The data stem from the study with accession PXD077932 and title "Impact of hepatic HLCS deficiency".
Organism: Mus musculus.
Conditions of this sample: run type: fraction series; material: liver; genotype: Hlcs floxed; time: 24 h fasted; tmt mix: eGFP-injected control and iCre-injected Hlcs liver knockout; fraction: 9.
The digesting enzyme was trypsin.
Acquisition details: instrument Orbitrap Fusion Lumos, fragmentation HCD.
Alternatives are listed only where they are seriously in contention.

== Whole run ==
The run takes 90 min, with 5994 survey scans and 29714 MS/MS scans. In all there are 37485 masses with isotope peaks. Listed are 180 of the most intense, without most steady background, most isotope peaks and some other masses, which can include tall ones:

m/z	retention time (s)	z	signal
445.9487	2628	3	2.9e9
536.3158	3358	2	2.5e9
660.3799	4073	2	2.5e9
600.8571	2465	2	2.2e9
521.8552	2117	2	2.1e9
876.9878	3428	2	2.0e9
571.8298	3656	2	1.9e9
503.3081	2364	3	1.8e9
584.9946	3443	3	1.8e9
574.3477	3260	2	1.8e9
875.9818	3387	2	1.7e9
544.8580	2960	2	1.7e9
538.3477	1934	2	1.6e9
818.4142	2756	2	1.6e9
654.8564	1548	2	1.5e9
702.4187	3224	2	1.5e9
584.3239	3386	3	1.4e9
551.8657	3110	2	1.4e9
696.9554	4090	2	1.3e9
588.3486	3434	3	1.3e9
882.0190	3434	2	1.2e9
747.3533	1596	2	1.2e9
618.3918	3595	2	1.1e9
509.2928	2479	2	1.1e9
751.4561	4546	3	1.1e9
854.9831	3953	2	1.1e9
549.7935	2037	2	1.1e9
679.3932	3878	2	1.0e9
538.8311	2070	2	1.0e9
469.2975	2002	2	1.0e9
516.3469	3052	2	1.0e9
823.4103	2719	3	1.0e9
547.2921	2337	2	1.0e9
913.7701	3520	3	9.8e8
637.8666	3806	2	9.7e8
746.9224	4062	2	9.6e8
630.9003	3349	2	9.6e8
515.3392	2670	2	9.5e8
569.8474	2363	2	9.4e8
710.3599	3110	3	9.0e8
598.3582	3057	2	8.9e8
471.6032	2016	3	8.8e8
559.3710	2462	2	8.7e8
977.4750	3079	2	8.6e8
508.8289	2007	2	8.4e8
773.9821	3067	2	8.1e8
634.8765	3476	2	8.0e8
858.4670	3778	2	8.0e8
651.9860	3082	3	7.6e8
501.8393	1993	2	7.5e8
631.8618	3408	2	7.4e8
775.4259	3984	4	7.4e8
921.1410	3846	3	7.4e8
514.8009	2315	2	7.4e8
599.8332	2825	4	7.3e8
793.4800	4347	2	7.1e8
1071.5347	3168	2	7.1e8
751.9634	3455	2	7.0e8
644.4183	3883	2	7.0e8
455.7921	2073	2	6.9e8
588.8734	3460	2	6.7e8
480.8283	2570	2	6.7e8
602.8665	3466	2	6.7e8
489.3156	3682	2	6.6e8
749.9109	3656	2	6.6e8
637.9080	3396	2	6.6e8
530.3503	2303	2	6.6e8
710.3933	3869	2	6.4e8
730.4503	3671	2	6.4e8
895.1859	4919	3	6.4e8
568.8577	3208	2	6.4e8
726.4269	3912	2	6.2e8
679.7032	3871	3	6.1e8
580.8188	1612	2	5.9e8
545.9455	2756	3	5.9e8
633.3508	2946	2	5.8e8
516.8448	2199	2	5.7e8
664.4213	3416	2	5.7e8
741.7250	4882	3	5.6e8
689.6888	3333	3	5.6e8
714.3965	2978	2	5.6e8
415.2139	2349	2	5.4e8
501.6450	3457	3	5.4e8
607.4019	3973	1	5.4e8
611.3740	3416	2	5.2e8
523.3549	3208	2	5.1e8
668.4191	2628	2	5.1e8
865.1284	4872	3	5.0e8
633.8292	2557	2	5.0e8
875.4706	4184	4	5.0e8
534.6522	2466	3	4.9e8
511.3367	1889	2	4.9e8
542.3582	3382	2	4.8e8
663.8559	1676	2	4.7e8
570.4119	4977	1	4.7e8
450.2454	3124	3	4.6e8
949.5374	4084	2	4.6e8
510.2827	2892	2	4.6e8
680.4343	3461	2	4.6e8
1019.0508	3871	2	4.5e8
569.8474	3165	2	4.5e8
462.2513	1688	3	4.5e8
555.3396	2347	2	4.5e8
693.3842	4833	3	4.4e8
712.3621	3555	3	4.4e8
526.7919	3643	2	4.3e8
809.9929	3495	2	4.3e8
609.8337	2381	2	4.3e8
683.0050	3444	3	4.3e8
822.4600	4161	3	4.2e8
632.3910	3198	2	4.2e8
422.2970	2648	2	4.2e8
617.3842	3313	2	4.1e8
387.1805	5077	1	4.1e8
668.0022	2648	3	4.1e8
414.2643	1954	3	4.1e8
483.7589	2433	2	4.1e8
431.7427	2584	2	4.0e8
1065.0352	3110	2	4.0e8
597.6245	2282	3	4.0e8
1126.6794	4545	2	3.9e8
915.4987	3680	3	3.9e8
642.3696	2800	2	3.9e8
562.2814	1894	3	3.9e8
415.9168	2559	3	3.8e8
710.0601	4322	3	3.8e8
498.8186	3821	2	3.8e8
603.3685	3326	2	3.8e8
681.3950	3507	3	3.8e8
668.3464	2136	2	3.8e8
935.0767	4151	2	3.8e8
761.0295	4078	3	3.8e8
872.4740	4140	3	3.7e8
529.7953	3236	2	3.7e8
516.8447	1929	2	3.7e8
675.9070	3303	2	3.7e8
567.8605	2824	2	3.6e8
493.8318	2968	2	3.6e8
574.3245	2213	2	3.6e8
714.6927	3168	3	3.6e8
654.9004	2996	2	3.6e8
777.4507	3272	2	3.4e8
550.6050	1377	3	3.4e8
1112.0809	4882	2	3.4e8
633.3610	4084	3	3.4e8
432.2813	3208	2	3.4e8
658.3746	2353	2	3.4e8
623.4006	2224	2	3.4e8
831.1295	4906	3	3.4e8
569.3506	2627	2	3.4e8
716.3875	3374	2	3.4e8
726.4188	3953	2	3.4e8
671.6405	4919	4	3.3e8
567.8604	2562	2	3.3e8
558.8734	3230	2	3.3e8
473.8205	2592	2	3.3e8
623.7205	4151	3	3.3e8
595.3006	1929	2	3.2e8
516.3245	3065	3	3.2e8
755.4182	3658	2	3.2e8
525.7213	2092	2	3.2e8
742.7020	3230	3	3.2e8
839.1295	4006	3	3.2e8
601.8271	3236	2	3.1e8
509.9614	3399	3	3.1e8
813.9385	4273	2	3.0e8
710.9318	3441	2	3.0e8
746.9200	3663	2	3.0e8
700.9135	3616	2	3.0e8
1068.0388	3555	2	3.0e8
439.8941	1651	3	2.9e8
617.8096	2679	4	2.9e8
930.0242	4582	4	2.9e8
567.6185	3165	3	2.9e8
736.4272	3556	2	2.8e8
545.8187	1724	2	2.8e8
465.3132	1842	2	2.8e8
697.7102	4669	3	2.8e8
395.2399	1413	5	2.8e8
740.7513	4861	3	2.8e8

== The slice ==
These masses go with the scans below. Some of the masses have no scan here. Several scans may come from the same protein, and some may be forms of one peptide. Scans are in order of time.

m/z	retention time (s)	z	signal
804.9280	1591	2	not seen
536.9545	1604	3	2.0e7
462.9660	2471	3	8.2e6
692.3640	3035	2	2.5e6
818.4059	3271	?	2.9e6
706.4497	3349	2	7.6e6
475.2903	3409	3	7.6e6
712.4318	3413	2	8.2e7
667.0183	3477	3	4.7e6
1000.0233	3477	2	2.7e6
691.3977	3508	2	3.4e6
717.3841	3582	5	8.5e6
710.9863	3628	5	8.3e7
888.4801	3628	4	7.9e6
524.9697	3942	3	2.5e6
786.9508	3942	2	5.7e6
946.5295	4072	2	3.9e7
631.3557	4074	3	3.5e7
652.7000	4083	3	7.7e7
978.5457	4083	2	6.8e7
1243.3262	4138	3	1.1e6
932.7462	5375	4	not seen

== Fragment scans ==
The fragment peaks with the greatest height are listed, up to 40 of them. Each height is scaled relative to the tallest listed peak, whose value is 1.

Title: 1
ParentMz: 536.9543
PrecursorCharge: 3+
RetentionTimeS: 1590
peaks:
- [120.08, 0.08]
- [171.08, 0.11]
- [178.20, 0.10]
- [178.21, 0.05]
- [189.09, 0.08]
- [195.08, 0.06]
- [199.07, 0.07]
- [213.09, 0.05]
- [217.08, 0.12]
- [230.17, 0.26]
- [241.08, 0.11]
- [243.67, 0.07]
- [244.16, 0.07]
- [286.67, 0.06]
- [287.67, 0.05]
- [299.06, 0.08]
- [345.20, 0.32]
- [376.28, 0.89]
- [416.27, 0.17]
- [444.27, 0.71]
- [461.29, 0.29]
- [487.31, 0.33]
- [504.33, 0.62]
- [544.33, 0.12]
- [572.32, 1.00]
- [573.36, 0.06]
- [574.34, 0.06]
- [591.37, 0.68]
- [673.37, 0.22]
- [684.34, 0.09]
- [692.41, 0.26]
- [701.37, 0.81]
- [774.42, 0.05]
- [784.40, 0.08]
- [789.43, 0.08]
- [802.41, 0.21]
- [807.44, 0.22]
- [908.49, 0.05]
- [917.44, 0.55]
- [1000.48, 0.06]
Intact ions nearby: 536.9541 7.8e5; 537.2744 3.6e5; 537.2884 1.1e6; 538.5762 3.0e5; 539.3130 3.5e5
Annotated peaks:
376.28  y1 +K[TMT6plex]
504.33  y2 +Q
591.37  y3 +S
692.41  y4 +T
807.44  y5 +D
908.49  y6 +T
345.20  b1 +[TMT6plex]-D
444.27  b2 +V
572.32  b3 +Q
701.37  b4 +E
802.41  b5 +T
917.44  b6 +D
487.31  y2-NH3
244.16  y2-NH3++
573.36  y3-H2O
574.34  y3-NH3
287.67  y3-NH3++
789.43  y5-H2O
684.34  b4-NH3
784.40  b5-H2O
1000.48  b7-H2O
416.27  a2
544.33  a3
673.37  a4
774.42  a5
171.08  int(TS-H2O)
189.09  int(TS)
199.07  int(TD-H2O)
217.08  int(TD)
230.17  intact tag
Putative peptide: [TMT6plex]-DVQETDTSQK[TMT6plex]
Confidence in the match: secure
Protein: Alpha-1-antitrypsin 1-1 (Serpina1a, P07758) (or a close relative)

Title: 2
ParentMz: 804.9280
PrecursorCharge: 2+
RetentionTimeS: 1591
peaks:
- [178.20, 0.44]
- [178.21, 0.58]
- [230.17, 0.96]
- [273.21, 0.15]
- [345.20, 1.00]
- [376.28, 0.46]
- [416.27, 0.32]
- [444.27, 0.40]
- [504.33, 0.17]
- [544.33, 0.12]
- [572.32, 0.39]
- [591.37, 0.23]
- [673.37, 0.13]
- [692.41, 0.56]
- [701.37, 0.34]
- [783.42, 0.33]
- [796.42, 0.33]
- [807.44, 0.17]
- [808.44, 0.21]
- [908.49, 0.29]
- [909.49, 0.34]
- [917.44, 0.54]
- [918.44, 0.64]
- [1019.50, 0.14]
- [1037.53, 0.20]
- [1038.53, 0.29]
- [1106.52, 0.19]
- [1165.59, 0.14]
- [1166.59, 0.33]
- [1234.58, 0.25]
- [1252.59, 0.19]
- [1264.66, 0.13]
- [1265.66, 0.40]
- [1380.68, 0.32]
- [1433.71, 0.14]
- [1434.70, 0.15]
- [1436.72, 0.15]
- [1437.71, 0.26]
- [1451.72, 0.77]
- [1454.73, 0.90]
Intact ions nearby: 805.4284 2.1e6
Same neutral mass as scan 1, at another charge and at about the same time. Recurring here: that scan's b4, b6, y1, y2, y3, y4, y5 and y6.
Annotated peaks:
376.28  y1 +K[TMT6plex]
504.33  y2 +Q
591.37  y3 +S
692.41  y4 +T
807.44  y5 +D
908.49  y6 +T
1037.53  y7 +E
1165.59  y8 +Q
1264.66  y9 +V
345.20  b1 +[TMT6plex]-D
444.27  b2 +V
572.32  b3 +Q
701.37  b4 +E
917.44  b6 +TD
416.27  a2
544.33  a3
673.37  a4
230.17  intact tag
909.49  y6 isotope
Putative peptide: [TMT6plex]-DVQETDTSQK[TMT6plex]
Confidence in the match: secure
Protein: Alpha-1-antitrypsin 1-1 (Serpina1a, P07758) (or a close relative)

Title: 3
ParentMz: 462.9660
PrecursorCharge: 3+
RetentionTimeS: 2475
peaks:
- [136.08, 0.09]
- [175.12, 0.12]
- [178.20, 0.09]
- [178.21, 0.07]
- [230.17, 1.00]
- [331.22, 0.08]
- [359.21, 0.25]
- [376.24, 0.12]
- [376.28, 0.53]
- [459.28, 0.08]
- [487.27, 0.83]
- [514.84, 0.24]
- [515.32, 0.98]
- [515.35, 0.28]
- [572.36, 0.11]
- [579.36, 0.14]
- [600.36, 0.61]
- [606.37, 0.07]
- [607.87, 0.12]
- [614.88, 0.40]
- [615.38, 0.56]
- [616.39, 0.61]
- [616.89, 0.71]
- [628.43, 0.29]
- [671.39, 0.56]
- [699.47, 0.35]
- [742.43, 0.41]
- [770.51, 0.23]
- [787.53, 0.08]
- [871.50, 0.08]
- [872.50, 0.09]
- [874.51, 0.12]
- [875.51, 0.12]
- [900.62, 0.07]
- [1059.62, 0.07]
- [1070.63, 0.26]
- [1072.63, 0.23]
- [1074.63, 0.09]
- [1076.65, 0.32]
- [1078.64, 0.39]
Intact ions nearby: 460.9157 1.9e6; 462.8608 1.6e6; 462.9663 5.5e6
Annotated peaks:
376.28  y1 +K[TMT6plex]
787.53  y5
900.62  y6 +L
514.84  y7++ +Q
359.21  b1 +[TMT6plex]-E
487.27  b2 +Q
600.36  b3 +L
671.39  b4 +A
742.43  b5 +A
515.35  y2-NH3
628.43  y3-NH3
699.47  y4-NH3
770.51  y5-NH3
331.22  a1
459.28  a2
572.36  a3
230.17  intact tag
Putative peptide: [TMT6plex]-EQLAALRK[TMT6plex]
Confidence in the match: secure
Protein: ATPase inhibitor, mitochondrial (Atp5if1, O35143)

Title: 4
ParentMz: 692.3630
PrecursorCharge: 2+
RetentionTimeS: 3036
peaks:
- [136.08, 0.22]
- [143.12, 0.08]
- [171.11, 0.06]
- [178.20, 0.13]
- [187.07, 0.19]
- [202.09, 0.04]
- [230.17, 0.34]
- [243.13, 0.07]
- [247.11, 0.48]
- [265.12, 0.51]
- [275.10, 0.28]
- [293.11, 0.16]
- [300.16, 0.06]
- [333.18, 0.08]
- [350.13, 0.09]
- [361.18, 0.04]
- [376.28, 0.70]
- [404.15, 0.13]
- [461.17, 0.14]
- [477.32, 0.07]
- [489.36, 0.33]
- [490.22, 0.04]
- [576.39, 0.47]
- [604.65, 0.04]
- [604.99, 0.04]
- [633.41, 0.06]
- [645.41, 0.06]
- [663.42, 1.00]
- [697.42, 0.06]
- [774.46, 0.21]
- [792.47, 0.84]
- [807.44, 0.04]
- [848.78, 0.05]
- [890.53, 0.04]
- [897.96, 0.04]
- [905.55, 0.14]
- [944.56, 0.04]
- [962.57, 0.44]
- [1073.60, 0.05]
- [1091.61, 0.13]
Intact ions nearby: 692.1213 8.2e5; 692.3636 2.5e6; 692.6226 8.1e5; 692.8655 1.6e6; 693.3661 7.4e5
Annotated peaks:
376.28  y1 +K[TMT6plex]
489.36  y2 +L
576.39  y3 +S
663.42  y4 +S
792.47  y5 +E
905.55  y6 +L
962.57  y7 +G
1091.61  y8 +E
293.11  b2 +EY
645.41  y4-H2O
774.46  y5-H2O
944.56  y7-H2O
1073.60  y8-H2O
275.10  b2-H2O
404.15  b3-H2O
461.17  b4-H2O
265.12  a2
143.12  int(GL-CO)
171.11  int(GL)
187.07  int(EG)
243.13  int(LE)
300.16  int(EGL)
350.13  int(YEG)
136.08  imm. Y
230.17  intact tag
Putative peptide: EYEGLESSLK[TMT6plex]
Confidence in the match: secure
Protein: Melanoma inhibitory activity protein 2 (Mia2, Q91ZV0)

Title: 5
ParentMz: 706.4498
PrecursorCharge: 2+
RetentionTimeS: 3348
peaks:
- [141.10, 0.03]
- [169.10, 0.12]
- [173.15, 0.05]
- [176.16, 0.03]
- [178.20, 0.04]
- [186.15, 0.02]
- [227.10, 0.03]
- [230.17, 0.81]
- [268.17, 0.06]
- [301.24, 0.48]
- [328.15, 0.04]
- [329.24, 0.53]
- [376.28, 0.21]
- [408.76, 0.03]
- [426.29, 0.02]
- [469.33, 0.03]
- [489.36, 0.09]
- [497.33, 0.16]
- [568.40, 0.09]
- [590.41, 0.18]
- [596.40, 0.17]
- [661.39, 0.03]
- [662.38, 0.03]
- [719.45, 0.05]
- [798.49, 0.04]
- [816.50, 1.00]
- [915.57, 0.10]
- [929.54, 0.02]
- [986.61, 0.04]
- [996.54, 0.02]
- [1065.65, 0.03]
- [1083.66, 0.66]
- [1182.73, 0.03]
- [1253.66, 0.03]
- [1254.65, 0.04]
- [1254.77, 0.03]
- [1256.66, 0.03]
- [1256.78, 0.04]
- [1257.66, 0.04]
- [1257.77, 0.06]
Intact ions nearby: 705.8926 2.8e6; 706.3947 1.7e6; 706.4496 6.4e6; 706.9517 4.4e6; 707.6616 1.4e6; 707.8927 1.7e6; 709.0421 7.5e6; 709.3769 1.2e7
Annotated peaks:
376.28  y1 +K[TMT6plex]
489.36  y2 +L
590.41  y3 +T
719.45  y4 +E
816.50  y5 +P
408.76  y5++
915.57  y6 +V
986.61  y7 +A
1083.66  y8 +P
329.24  b1 +[TMT6plex]-V
426.29  b2 +P
497.33  b3 +A
596.40  b4 +V
798.49  y5-H2O
1065.65  y8-H2O
301.24  a1
469.33  a3
568.40  a4
141.10  int(PA-CO)
169.10  int(PA)
227.10  int(PE)
268.17  int(PAV)
328.15  int(PET)
230.17  intact tag
Putative peptide: [TMT6plex]-VPAVPETLK[TMT6plex]
Confidence in the match: secure
Protein: Large ribosomal subunit protein uL30 (Rpl7, P14148)

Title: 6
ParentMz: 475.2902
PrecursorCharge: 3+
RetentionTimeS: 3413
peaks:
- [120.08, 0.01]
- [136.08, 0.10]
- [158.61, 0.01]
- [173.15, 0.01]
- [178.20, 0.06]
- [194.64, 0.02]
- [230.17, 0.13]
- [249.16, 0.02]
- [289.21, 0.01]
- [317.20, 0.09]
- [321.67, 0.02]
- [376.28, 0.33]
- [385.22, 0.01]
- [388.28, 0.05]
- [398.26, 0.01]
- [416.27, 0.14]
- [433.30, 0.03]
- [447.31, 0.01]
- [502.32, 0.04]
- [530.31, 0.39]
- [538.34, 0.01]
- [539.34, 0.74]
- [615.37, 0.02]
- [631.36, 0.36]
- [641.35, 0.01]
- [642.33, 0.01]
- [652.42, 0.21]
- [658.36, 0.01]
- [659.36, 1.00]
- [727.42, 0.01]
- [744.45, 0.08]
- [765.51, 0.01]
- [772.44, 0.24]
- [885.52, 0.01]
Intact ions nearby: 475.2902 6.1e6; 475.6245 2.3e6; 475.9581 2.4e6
Annotated peaks:
376.28  y1 +K[TMT6plex]
539.34  y2 +Y
652.42  y3 +I
765.51  y4 +L
317.20  b1 +[TMT6plex]-S
416.27  b2 +V
530.31  b3 +N
659.36  b4 +E
772.44  b5 +L
885.52  b6 +I
398.26  b2-H2O
641.35  b4-H2O
642.33  b4-NH3
289.21  a1
388.28  a2
502.32  a3
631.36  a4
744.45  a5
136.08  imm. Y
230.17  intact tag
Putative peptide: [TMT6plex]-SVNELIYK[TMT6plex]
Confidence in the match: secure
Protein: Large ribosomal subunit protein uL30 (Rpl7, P14148)

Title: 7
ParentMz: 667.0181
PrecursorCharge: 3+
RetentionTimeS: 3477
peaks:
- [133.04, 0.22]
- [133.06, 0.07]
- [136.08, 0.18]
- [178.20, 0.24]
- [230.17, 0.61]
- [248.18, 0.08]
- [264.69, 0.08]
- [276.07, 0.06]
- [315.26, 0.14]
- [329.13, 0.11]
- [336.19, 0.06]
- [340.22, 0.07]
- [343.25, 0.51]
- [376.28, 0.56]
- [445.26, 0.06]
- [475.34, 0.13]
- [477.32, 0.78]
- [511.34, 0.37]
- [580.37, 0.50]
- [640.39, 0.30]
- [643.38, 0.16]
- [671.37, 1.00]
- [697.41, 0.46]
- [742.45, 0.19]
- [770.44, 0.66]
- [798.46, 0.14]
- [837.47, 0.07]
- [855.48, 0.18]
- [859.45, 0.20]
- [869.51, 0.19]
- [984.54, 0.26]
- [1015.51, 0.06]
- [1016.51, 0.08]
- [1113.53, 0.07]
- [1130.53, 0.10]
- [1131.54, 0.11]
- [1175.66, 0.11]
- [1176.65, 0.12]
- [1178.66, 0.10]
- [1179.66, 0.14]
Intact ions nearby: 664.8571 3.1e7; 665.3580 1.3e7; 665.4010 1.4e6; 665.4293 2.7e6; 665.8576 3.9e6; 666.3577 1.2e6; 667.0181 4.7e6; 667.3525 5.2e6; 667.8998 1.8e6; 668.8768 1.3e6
Annotated peaks:
376.28  y1 +K[TMT6plex]
477.32  y2 +T
640.39  y3 +Y
697.41  y4 +G
798.46  y5 +T
855.48  y6 +G
1015.51  y7 +C[Carbamidomethyl]
1130.53  y8 +D
343.25  b1 +[TMT6plex]-L
511.34  b3 +PA
671.37  b4 +C[Carbamidomethyl]
770.44  b5 +V
869.51  b6 +V
984.54  b7 +D
837.47  y6-H2O
315.26  a1
643.38  a4
742.45  a5
276.07  int(DC[Carbamidomethyl])
329.13  int(PAC[Carbamidomethyl])
133.04  imm. C(cam)
136.08  imm. Y
230.17  intact tag
1131.54  y8 isotope
Putative peptide: [TMT6plex]-LPAC[Carbamidomethyl]VVDC[Carbamidomethyl]GTGYTK[TMT6plex]
Confidence in the match: secure
Protein: Actin-related protein 3 (Actr3, Q99JY9)

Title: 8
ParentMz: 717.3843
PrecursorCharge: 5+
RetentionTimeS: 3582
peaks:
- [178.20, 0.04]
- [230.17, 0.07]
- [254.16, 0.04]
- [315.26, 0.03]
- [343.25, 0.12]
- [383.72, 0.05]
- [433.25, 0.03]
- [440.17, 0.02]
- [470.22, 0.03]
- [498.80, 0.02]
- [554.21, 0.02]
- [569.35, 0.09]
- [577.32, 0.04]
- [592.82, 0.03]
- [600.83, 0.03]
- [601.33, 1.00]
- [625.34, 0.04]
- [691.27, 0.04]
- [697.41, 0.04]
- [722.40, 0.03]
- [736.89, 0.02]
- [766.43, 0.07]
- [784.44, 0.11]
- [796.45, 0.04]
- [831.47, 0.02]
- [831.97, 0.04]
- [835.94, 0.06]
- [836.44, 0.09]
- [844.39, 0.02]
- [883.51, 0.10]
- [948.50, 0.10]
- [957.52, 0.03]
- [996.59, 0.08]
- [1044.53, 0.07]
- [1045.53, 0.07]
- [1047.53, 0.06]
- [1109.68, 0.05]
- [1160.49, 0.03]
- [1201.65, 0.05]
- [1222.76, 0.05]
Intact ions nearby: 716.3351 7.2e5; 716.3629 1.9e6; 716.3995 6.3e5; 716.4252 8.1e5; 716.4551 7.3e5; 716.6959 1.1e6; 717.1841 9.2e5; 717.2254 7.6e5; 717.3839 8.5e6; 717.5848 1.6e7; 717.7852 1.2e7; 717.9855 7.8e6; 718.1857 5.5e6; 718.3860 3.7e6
Annotated peaks:
722.40  y3 +QW[Dioxidation]K[TMT6plex]
948.50  y5 +PE
1201.65  y7 +PR
601.33  y7++
736.89  y10++ +GVD
835.94  y12++ +PT
343.25  b1 +[TMT6plex]-I
569.35  b3 +PE
697.41  b4 +Q
784.44  b5 +S
883.51  b6 +V
996.59  b7 +L
1109.68  b8 +L
1222.76  b9 +L
831.47  b13++
577.32  y2-NH3
592.82  y7-NH3++
766.43  b5-H2O
315.26  a1
254.16  int(PR)
440.17  int(HAC[Carbamidomethyl]A)
470.22  int(PTGVD)
230.17  intact tag
831.97  b13++ isotope
836.44  y12++ isotope
Putative peptide: [TMT6plex]-IPEQSVLLLHAC[Carbamidomethyl]AHNPTGVDPRPEQW[Dioxidation]K[TMT6plex]
Confidence in the match: probable
Protein: Aspartate aminotransferase, mitochondrial (Got2, P05202)

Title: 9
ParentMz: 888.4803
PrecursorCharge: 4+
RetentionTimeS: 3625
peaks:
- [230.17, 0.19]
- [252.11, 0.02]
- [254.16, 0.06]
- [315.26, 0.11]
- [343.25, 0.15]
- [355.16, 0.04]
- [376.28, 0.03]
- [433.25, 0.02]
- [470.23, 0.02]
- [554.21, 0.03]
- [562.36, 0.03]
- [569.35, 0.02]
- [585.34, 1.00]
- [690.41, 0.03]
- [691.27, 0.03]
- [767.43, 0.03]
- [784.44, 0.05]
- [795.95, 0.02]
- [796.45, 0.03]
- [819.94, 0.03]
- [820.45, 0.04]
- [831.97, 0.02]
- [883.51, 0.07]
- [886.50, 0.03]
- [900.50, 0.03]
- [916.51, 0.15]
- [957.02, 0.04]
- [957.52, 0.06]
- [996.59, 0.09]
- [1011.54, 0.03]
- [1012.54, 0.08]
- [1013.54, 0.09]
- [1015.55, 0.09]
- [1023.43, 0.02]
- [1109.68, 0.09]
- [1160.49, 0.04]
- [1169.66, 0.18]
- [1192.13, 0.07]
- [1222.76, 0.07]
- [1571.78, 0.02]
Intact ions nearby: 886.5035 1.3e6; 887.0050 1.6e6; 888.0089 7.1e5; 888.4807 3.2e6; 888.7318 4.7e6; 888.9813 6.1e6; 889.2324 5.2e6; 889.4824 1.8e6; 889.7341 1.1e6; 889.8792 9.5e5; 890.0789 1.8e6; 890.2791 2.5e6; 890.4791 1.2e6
Compared with scan 8, the neutral mass is about 31.99 Da lighter. Recurring here: scan 8's b1, b3, b5, b6, b7, b8 and b9. Shifted by that mass, divided by the ion's charge: scan 8's y3 to 690.41, y5 to 916.51, y7 to 1169.66, y7++ to 585.34, y12++ to 819.94.
Annotated peaks:
376.28  y1 +K[TMT6plex]
562.36  y2 +W
690.41  y3 +Q
916.51  y5 +PE
1169.66  y7 +PR
585.34  y7++
819.94  y12++
343.25  b1 +[TMT6plex]-I
569.35  b3 +PE
784.44  b5 +QS
883.51  b6 +V
996.59  b7 +L
1109.68  b8 +L
1222.76  b9 +L
795.95  b12++ +HAC[Carbamidomethyl]
957.02  b15++ +AHN
315.26  a1
252.11  int(HN)
254.16  int(PR)
355.16  int(PEQ)
470.23  int(PTGVD)
230.17  intact tag
796.45  b12++ isotope
820.45  y12++ isotope
957.52  b15++ isotope
Putative peptide: [TMT6plex]-IPEQSVLLLHAC[Carbamidomethyl]AHNPTGVDPRPEQWK[TMT6plex]
Confidence in the match: secure
Protein: Aspartate aminotransferase, mitochondrial (Got2, P05202)

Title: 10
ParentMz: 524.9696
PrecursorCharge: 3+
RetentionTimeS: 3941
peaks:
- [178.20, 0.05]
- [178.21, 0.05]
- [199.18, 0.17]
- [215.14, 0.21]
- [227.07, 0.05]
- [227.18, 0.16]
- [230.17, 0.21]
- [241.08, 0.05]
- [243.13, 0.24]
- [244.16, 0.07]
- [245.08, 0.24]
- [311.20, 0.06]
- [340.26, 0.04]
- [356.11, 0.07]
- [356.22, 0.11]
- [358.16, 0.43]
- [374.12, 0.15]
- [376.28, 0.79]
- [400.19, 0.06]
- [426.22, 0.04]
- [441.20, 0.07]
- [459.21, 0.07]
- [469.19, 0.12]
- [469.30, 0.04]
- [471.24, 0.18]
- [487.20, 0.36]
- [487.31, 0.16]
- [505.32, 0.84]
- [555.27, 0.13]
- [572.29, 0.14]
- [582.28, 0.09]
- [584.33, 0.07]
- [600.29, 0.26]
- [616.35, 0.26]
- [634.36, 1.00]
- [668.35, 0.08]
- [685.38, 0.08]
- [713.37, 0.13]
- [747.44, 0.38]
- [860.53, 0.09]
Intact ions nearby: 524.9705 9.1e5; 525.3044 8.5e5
Annotated peaks:
376.28  y1 +K[TMT6plex]
505.32  y2 +E
634.36  y3 +E
747.44  y4 +L
860.53  y5 +L
487.31  y6++ +L
243.13  b2 +LE
358.16  b3 +D
487.20  b4 +E
600.29  b5 +I
713.37  b6 +L
244.16  y2-H2O++
616.35  y3-H2O
469.19  b4-H2O
582.28  b5-H2O
215.14  a2
459.21  a4
572.29  a5
685.38  a6
199.18  int(IL-CO)
227.07  int(ED-H2O)
227.18  int(IL)
245.08  int(ED)
340.26  int(ILL)
356.11  int(EDE-H2O)
356.22  int(EIL)
374.12  int(EDE)
469.30  int(EILL)
471.24  int(DEIL)
230.17  intact tag
Putative peptide: LEDEILLLEEK[TMT6plex]
Confidence in the match: secure
Protein: Melanoma inhibitory activity protein 2 (Mia2, Q91ZV0)

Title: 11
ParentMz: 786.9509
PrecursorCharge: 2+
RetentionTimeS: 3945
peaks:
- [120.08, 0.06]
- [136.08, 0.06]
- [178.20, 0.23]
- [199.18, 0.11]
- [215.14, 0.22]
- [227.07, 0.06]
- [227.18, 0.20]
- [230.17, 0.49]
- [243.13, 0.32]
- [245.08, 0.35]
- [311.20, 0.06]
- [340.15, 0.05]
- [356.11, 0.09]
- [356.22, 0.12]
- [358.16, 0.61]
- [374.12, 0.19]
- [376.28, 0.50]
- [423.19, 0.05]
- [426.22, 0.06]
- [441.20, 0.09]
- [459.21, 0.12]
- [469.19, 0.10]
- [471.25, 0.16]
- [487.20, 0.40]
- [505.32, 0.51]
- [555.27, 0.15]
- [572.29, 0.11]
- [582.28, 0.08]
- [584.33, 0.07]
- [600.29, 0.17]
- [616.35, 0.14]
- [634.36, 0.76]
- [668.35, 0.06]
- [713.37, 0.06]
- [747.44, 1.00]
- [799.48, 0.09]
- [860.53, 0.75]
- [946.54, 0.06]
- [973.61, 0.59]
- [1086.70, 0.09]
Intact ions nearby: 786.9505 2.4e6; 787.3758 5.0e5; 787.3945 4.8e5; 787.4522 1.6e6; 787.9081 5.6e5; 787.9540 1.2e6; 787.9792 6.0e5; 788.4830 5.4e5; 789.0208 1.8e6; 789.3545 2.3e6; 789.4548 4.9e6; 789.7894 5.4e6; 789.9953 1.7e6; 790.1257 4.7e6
Same neutral mass as scan 10, in a different charge state and at about the same time. Recurring here: that scan's b4, b5, b6, y1, y2, y3, y4 and y5.
Annotated peaks:
376.28  y1 +K[TMT6plex]
505.32  y2 +E
634.36  y3 +E
747.44  y4 +L
860.53  y5 +L
973.61  y6 +L
1086.70  y7 +I
243.13  b2 +LE
358.16  b3 +D
487.20  b4 +E
600.29  b5 +I
713.37  b6 +L
616.35  y3-H2O
340.15  b3-H2O
469.19  b4-H2O
582.28  b5-H2O
215.14  a2
459.21  a4
572.29  a5
199.18  int(IL-CO)
227.07  int(ED-H2O)
227.18  int(IL)
245.08  int(ED)
356.11  int(EDE-H2O)
356.22  int(EIL)
374.12  int(EDE)
471.25  int(DEIL)
230.17  intact tag
Putative peptide: LEDEILLLEEK[TMT6plex]
Confidence in the match: secure
Protein: Melanoma inhibitory activity protein 2 (Mia2, Q91ZV0)

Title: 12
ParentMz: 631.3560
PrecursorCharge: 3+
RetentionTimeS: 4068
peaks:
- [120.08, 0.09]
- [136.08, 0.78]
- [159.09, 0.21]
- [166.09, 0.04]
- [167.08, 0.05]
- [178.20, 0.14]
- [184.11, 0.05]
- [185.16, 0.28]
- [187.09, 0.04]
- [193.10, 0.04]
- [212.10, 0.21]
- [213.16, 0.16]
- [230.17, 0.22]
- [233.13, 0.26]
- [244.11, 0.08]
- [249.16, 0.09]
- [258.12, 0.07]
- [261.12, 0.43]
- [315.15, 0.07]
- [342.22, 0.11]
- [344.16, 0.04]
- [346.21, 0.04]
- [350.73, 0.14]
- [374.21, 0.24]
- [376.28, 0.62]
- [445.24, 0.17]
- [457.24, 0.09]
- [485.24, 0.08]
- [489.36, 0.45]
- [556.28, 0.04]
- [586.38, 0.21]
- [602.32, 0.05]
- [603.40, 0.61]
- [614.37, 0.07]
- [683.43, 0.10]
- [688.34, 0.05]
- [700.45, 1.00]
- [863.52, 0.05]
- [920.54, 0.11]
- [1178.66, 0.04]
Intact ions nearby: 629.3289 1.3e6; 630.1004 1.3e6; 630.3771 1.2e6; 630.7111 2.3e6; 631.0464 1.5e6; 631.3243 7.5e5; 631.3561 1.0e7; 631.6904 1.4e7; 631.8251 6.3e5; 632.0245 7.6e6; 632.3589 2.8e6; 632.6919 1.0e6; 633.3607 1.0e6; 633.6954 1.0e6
Annotated peaks:
376.28  y1 +K[TMT6plex]
489.36  y2 +L
603.40  y3 +N
700.45  y4 +P
350.73  y4++
863.52  y5 +Y
920.54  y6 +G
213.16  b2 +IV
602.32  b5 +EPY
586.38  y3-NH3
683.43  y4-NH3
342.22  y4-NH3++
185.16  a2
184.11  int(PN-CO)
212.10  int(PN)
233.13  int(PY-CO)
244.11  int(WG)
258.12  int(AW)
261.12  int(PY)
315.15  int(AWG)
374.21  int(PYI)
445.24  int(PYIA)
688.34  int(PYIAWG)
136.08  imm. Y
159.09  imm. W
230.17  intact tag
Putative peptide: IVEPYIAWGYPNLK[TMT6plex]
Confidence in the match: secure
Protein: Large ribosomal subunit protein uL30 (Rpl7, P14148)

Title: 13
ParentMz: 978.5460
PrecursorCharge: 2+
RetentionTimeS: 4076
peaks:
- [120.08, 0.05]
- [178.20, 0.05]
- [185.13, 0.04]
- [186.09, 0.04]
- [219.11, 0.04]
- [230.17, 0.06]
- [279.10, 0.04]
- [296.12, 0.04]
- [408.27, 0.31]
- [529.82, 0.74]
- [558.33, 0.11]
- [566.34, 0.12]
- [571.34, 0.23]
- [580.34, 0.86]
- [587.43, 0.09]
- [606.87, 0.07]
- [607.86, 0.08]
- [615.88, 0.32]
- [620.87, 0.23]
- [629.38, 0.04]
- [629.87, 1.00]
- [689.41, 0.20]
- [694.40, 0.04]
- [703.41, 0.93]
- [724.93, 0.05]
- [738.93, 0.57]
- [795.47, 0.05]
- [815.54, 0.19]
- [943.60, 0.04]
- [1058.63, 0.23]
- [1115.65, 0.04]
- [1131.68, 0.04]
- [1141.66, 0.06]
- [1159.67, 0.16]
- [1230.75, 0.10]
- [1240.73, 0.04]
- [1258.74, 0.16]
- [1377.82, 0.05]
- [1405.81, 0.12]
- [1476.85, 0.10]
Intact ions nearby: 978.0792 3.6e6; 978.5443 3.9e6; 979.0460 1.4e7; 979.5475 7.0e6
Annotated peaks:
296.12  y2 +NY
587.43  b1 +[TMT6plex]-K[TMT6plex]
815.54  b3 +LD
943.60  b4 +Q
1058.63  b5 +D
1159.67  b6 +T
580.34  b6++
1258.74  b7 +V
629.87  b7++
1405.81  b8 +F
703.41  b8++
1476.85  b9 +A
738.93  b9++
795.47  b10++ +L
279.10  y2-NH3
1141.66  b6-H2O
571.34  b6-H2O++
1240.73  b7-H2O
620.87  b7-H2O++
694.40  b8-H2O++
1131.68  a6
1230.75  a7
1377.82  a8
185.13  int(AL)
186.09  int(AN)
219.11  int(FA)
120.08  imm. F
230.17  intact tag
Putative peptide: [TMT6plex]-K[TMT6plex]LDQDTVFALANY
Confidence in the match: secure
Protein: Alpha-1-antitrypsin 1-1 (Serpina1a, P07758) (or a close relative)

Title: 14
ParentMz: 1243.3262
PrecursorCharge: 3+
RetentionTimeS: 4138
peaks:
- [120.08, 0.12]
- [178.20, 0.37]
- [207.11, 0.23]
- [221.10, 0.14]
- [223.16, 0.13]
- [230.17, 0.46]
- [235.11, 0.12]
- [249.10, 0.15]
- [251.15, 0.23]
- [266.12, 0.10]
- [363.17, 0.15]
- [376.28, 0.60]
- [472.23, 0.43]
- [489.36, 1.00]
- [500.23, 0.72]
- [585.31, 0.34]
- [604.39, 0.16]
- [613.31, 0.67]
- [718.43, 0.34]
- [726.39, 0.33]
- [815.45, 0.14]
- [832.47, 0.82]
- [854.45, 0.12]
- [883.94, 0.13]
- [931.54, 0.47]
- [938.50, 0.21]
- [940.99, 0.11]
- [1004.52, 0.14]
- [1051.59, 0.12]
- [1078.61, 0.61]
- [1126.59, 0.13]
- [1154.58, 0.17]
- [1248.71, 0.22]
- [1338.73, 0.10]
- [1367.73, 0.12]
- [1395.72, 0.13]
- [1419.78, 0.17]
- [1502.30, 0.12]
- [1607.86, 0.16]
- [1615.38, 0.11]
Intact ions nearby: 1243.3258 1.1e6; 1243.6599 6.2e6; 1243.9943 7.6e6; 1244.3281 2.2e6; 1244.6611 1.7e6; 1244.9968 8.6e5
Annotated peaks:
376.28  y1 +K[TMT6plex]
489.36  y2 +L
604.39  y3 +D
718.43  y4 +N
832.47  y5 +N
931.54  y6 +V
1078.61  y7 +F
1248.71  y9 +GL
1419.78  y11 +GN
1607.86  y13 +ST
235.11  b2 +SF
363.17  b3 +Q
500.23  b4 +H
613.31  b5 +L
726.39  b6 +L
854.45  b7 +Q
1338.73  b11
883.94  b15++
1004.52  b17++ +LQ
815.45  y5-NH3
207.11  a2
472.23  a4
585.31  a5
223.16  int(HL-CO)
251.15  int(HL)
266.12  int(QH)
120.08  imm. F
230.17  intact tag
Putative peptide: SFQHLLQTLNRPDSELQLSTGNGLFVNNDLK[TMT6plex]
Confidence in the match: secure
Protein: Alpha-1-antitrypsin 1-1 (Serpina1a, P07758) (or a close relative)

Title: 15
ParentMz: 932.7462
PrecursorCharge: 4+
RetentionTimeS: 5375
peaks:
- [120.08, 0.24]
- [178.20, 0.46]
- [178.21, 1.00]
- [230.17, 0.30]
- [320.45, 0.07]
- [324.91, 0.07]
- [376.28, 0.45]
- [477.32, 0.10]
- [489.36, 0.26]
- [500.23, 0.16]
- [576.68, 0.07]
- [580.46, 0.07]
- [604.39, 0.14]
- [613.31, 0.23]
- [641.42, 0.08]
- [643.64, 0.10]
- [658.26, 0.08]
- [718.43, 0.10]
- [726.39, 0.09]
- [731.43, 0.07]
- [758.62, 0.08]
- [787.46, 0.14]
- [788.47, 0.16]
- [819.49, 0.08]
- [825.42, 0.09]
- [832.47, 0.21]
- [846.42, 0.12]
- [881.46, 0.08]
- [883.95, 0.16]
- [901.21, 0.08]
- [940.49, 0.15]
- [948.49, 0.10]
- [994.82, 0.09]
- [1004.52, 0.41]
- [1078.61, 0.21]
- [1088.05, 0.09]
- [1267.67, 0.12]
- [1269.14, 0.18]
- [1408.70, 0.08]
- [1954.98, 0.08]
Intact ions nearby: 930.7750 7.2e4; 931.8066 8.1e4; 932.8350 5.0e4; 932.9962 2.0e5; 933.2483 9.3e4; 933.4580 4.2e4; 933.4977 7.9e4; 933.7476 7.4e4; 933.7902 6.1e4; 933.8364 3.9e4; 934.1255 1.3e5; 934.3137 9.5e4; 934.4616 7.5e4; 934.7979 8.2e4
The same neutral mass as scan 14, in a different charge state, but 21 min later. Shared peaks include scan 14's b15++, b17++, y1, y2, y3, y4, y5 and y7.
Annotated peaks:
376.28  y1 +K[TMT6plex]
489.36  y2 +L
604.39  y3 +D
718.43  y4 +N
832.47  y5 +N
1078.61  y7 +FV
500.23  b4
613.31  b5 +L
726.39  b6 +L
883.95  b15++
940.49  b16++ +L
1004.52  b17++ +Q
1269.14  b23++
846.42  b23+++
120.08  imm. F
230.17  intact tag
Putative peptide: SFQHLLQTLNRPDSELQLSTGNGLFVNNDLK[TMT6plex]
Confidence in the match: probable
Protein: Alpha-1-antitrypsin 1-1 (Serpina1a, P07758) (or a close relative)

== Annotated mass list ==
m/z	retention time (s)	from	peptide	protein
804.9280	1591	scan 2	[TMT6plex]-DVQETDTSQK[TMT6plex]	Serpina1a (or a close relative)
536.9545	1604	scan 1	[TMT6plex]-DVQETDTSQK[TMT6plex]	Serpina1a (or a close relative)
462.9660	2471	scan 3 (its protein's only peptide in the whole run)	[TMT6plex]-EQLAALRK[TMT6plex]	Atp5if1 (rests on one peptide)
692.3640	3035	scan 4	EYEGLESSLK[TMT6plex]	Mia2
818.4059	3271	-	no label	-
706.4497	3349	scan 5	[TMT6plex]-VPAVPETLK[TMT6plex]	Rpl7
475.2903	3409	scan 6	[TMT6plex]-SVNELIYK[TMT6plex]	Rpl7
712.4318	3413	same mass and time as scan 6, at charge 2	[TMT6plex]-SVNELIYK[TMT6plex]	Rpl7
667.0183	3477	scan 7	[TMT6plex]-LPAC[Carbamidomethyl]VVDC[Carbamidomethyl]GTGYTK[TMT6plex]	Actr3
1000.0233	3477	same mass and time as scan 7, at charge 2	[TMT6plex]-LPAC[Carbamidomethyl]VVDC[Carbamidomethyl]GTGYTK[TMT6plex]	Actr3
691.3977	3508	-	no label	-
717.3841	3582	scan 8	[TMT6plex]-IPEQSVLLLHAC[Carbamidomethyl]AHNPTGVDPRPEQW[Dioxidation]K[TMT6plex]	Got2
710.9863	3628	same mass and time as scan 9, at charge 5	[TMT6plex]-IPEQSVLLLHAC[Carbamidomethyl]AHNPTGVDPRPEQWK[TMT6plex]	Got2
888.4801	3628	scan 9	[TMT6plex]-IPEQSVLLLHAC[Carbamidomethyl]AHNPTGVDPRPEQWK[TMT6plex]	Got2
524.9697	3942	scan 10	LEDEILLLEEK[TMT6plex]	Mia2
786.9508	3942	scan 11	LEDEILLLEEK[TMT6plex]	Mia2
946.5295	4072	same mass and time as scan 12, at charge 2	IVEPYIAWGYPNLK[TMT6plex]	Rpl7
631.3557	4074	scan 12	IVEPYIAWGYPNLK[TMT6plex]	Rpl7
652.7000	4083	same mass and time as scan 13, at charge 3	[TMT6plex]-K[TMT6plex]LDQDTVFALANY	Serpina1a (or a close relative)
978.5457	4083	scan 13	[TMT6plex]-K[TMT6plex]LDQDTVFALANY	Serpina1a (or a close relative)
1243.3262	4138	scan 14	SFQHLLQTLNRPDSELQLSTGNGLFVNNDLK[TMT6plex]	Serpina1a (or a close relative)
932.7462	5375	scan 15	SFQHLLQTLNRPDSELQLSTGNGLFVNNDLK[TMT6plex]	Serpina1a (or a close relative)

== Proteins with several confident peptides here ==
- Scans 1, 2, 13, 14 and 15: 3 peptides of Alpha-1-antitrypsin 1-1 (Serpina1a, P07758). These scans cover residues 26-35, 113-143 and 193-205 of its 413 residues. Each could also come from a close relative.
- Scans 4, 10 and 11: 2 peptides of Melanoma inhibitory activity protein 2 (Mia2, Q91ZV0). These scans cover residues 692-701 and 738-748 of its 1396 residues.
- Scans 5, 6 and 12: 3 peptides of Large ribosomal subunit protein uL30 (Rpl7, P14148). These scans cover residues 33-41 and 157-178 of its 270 residues.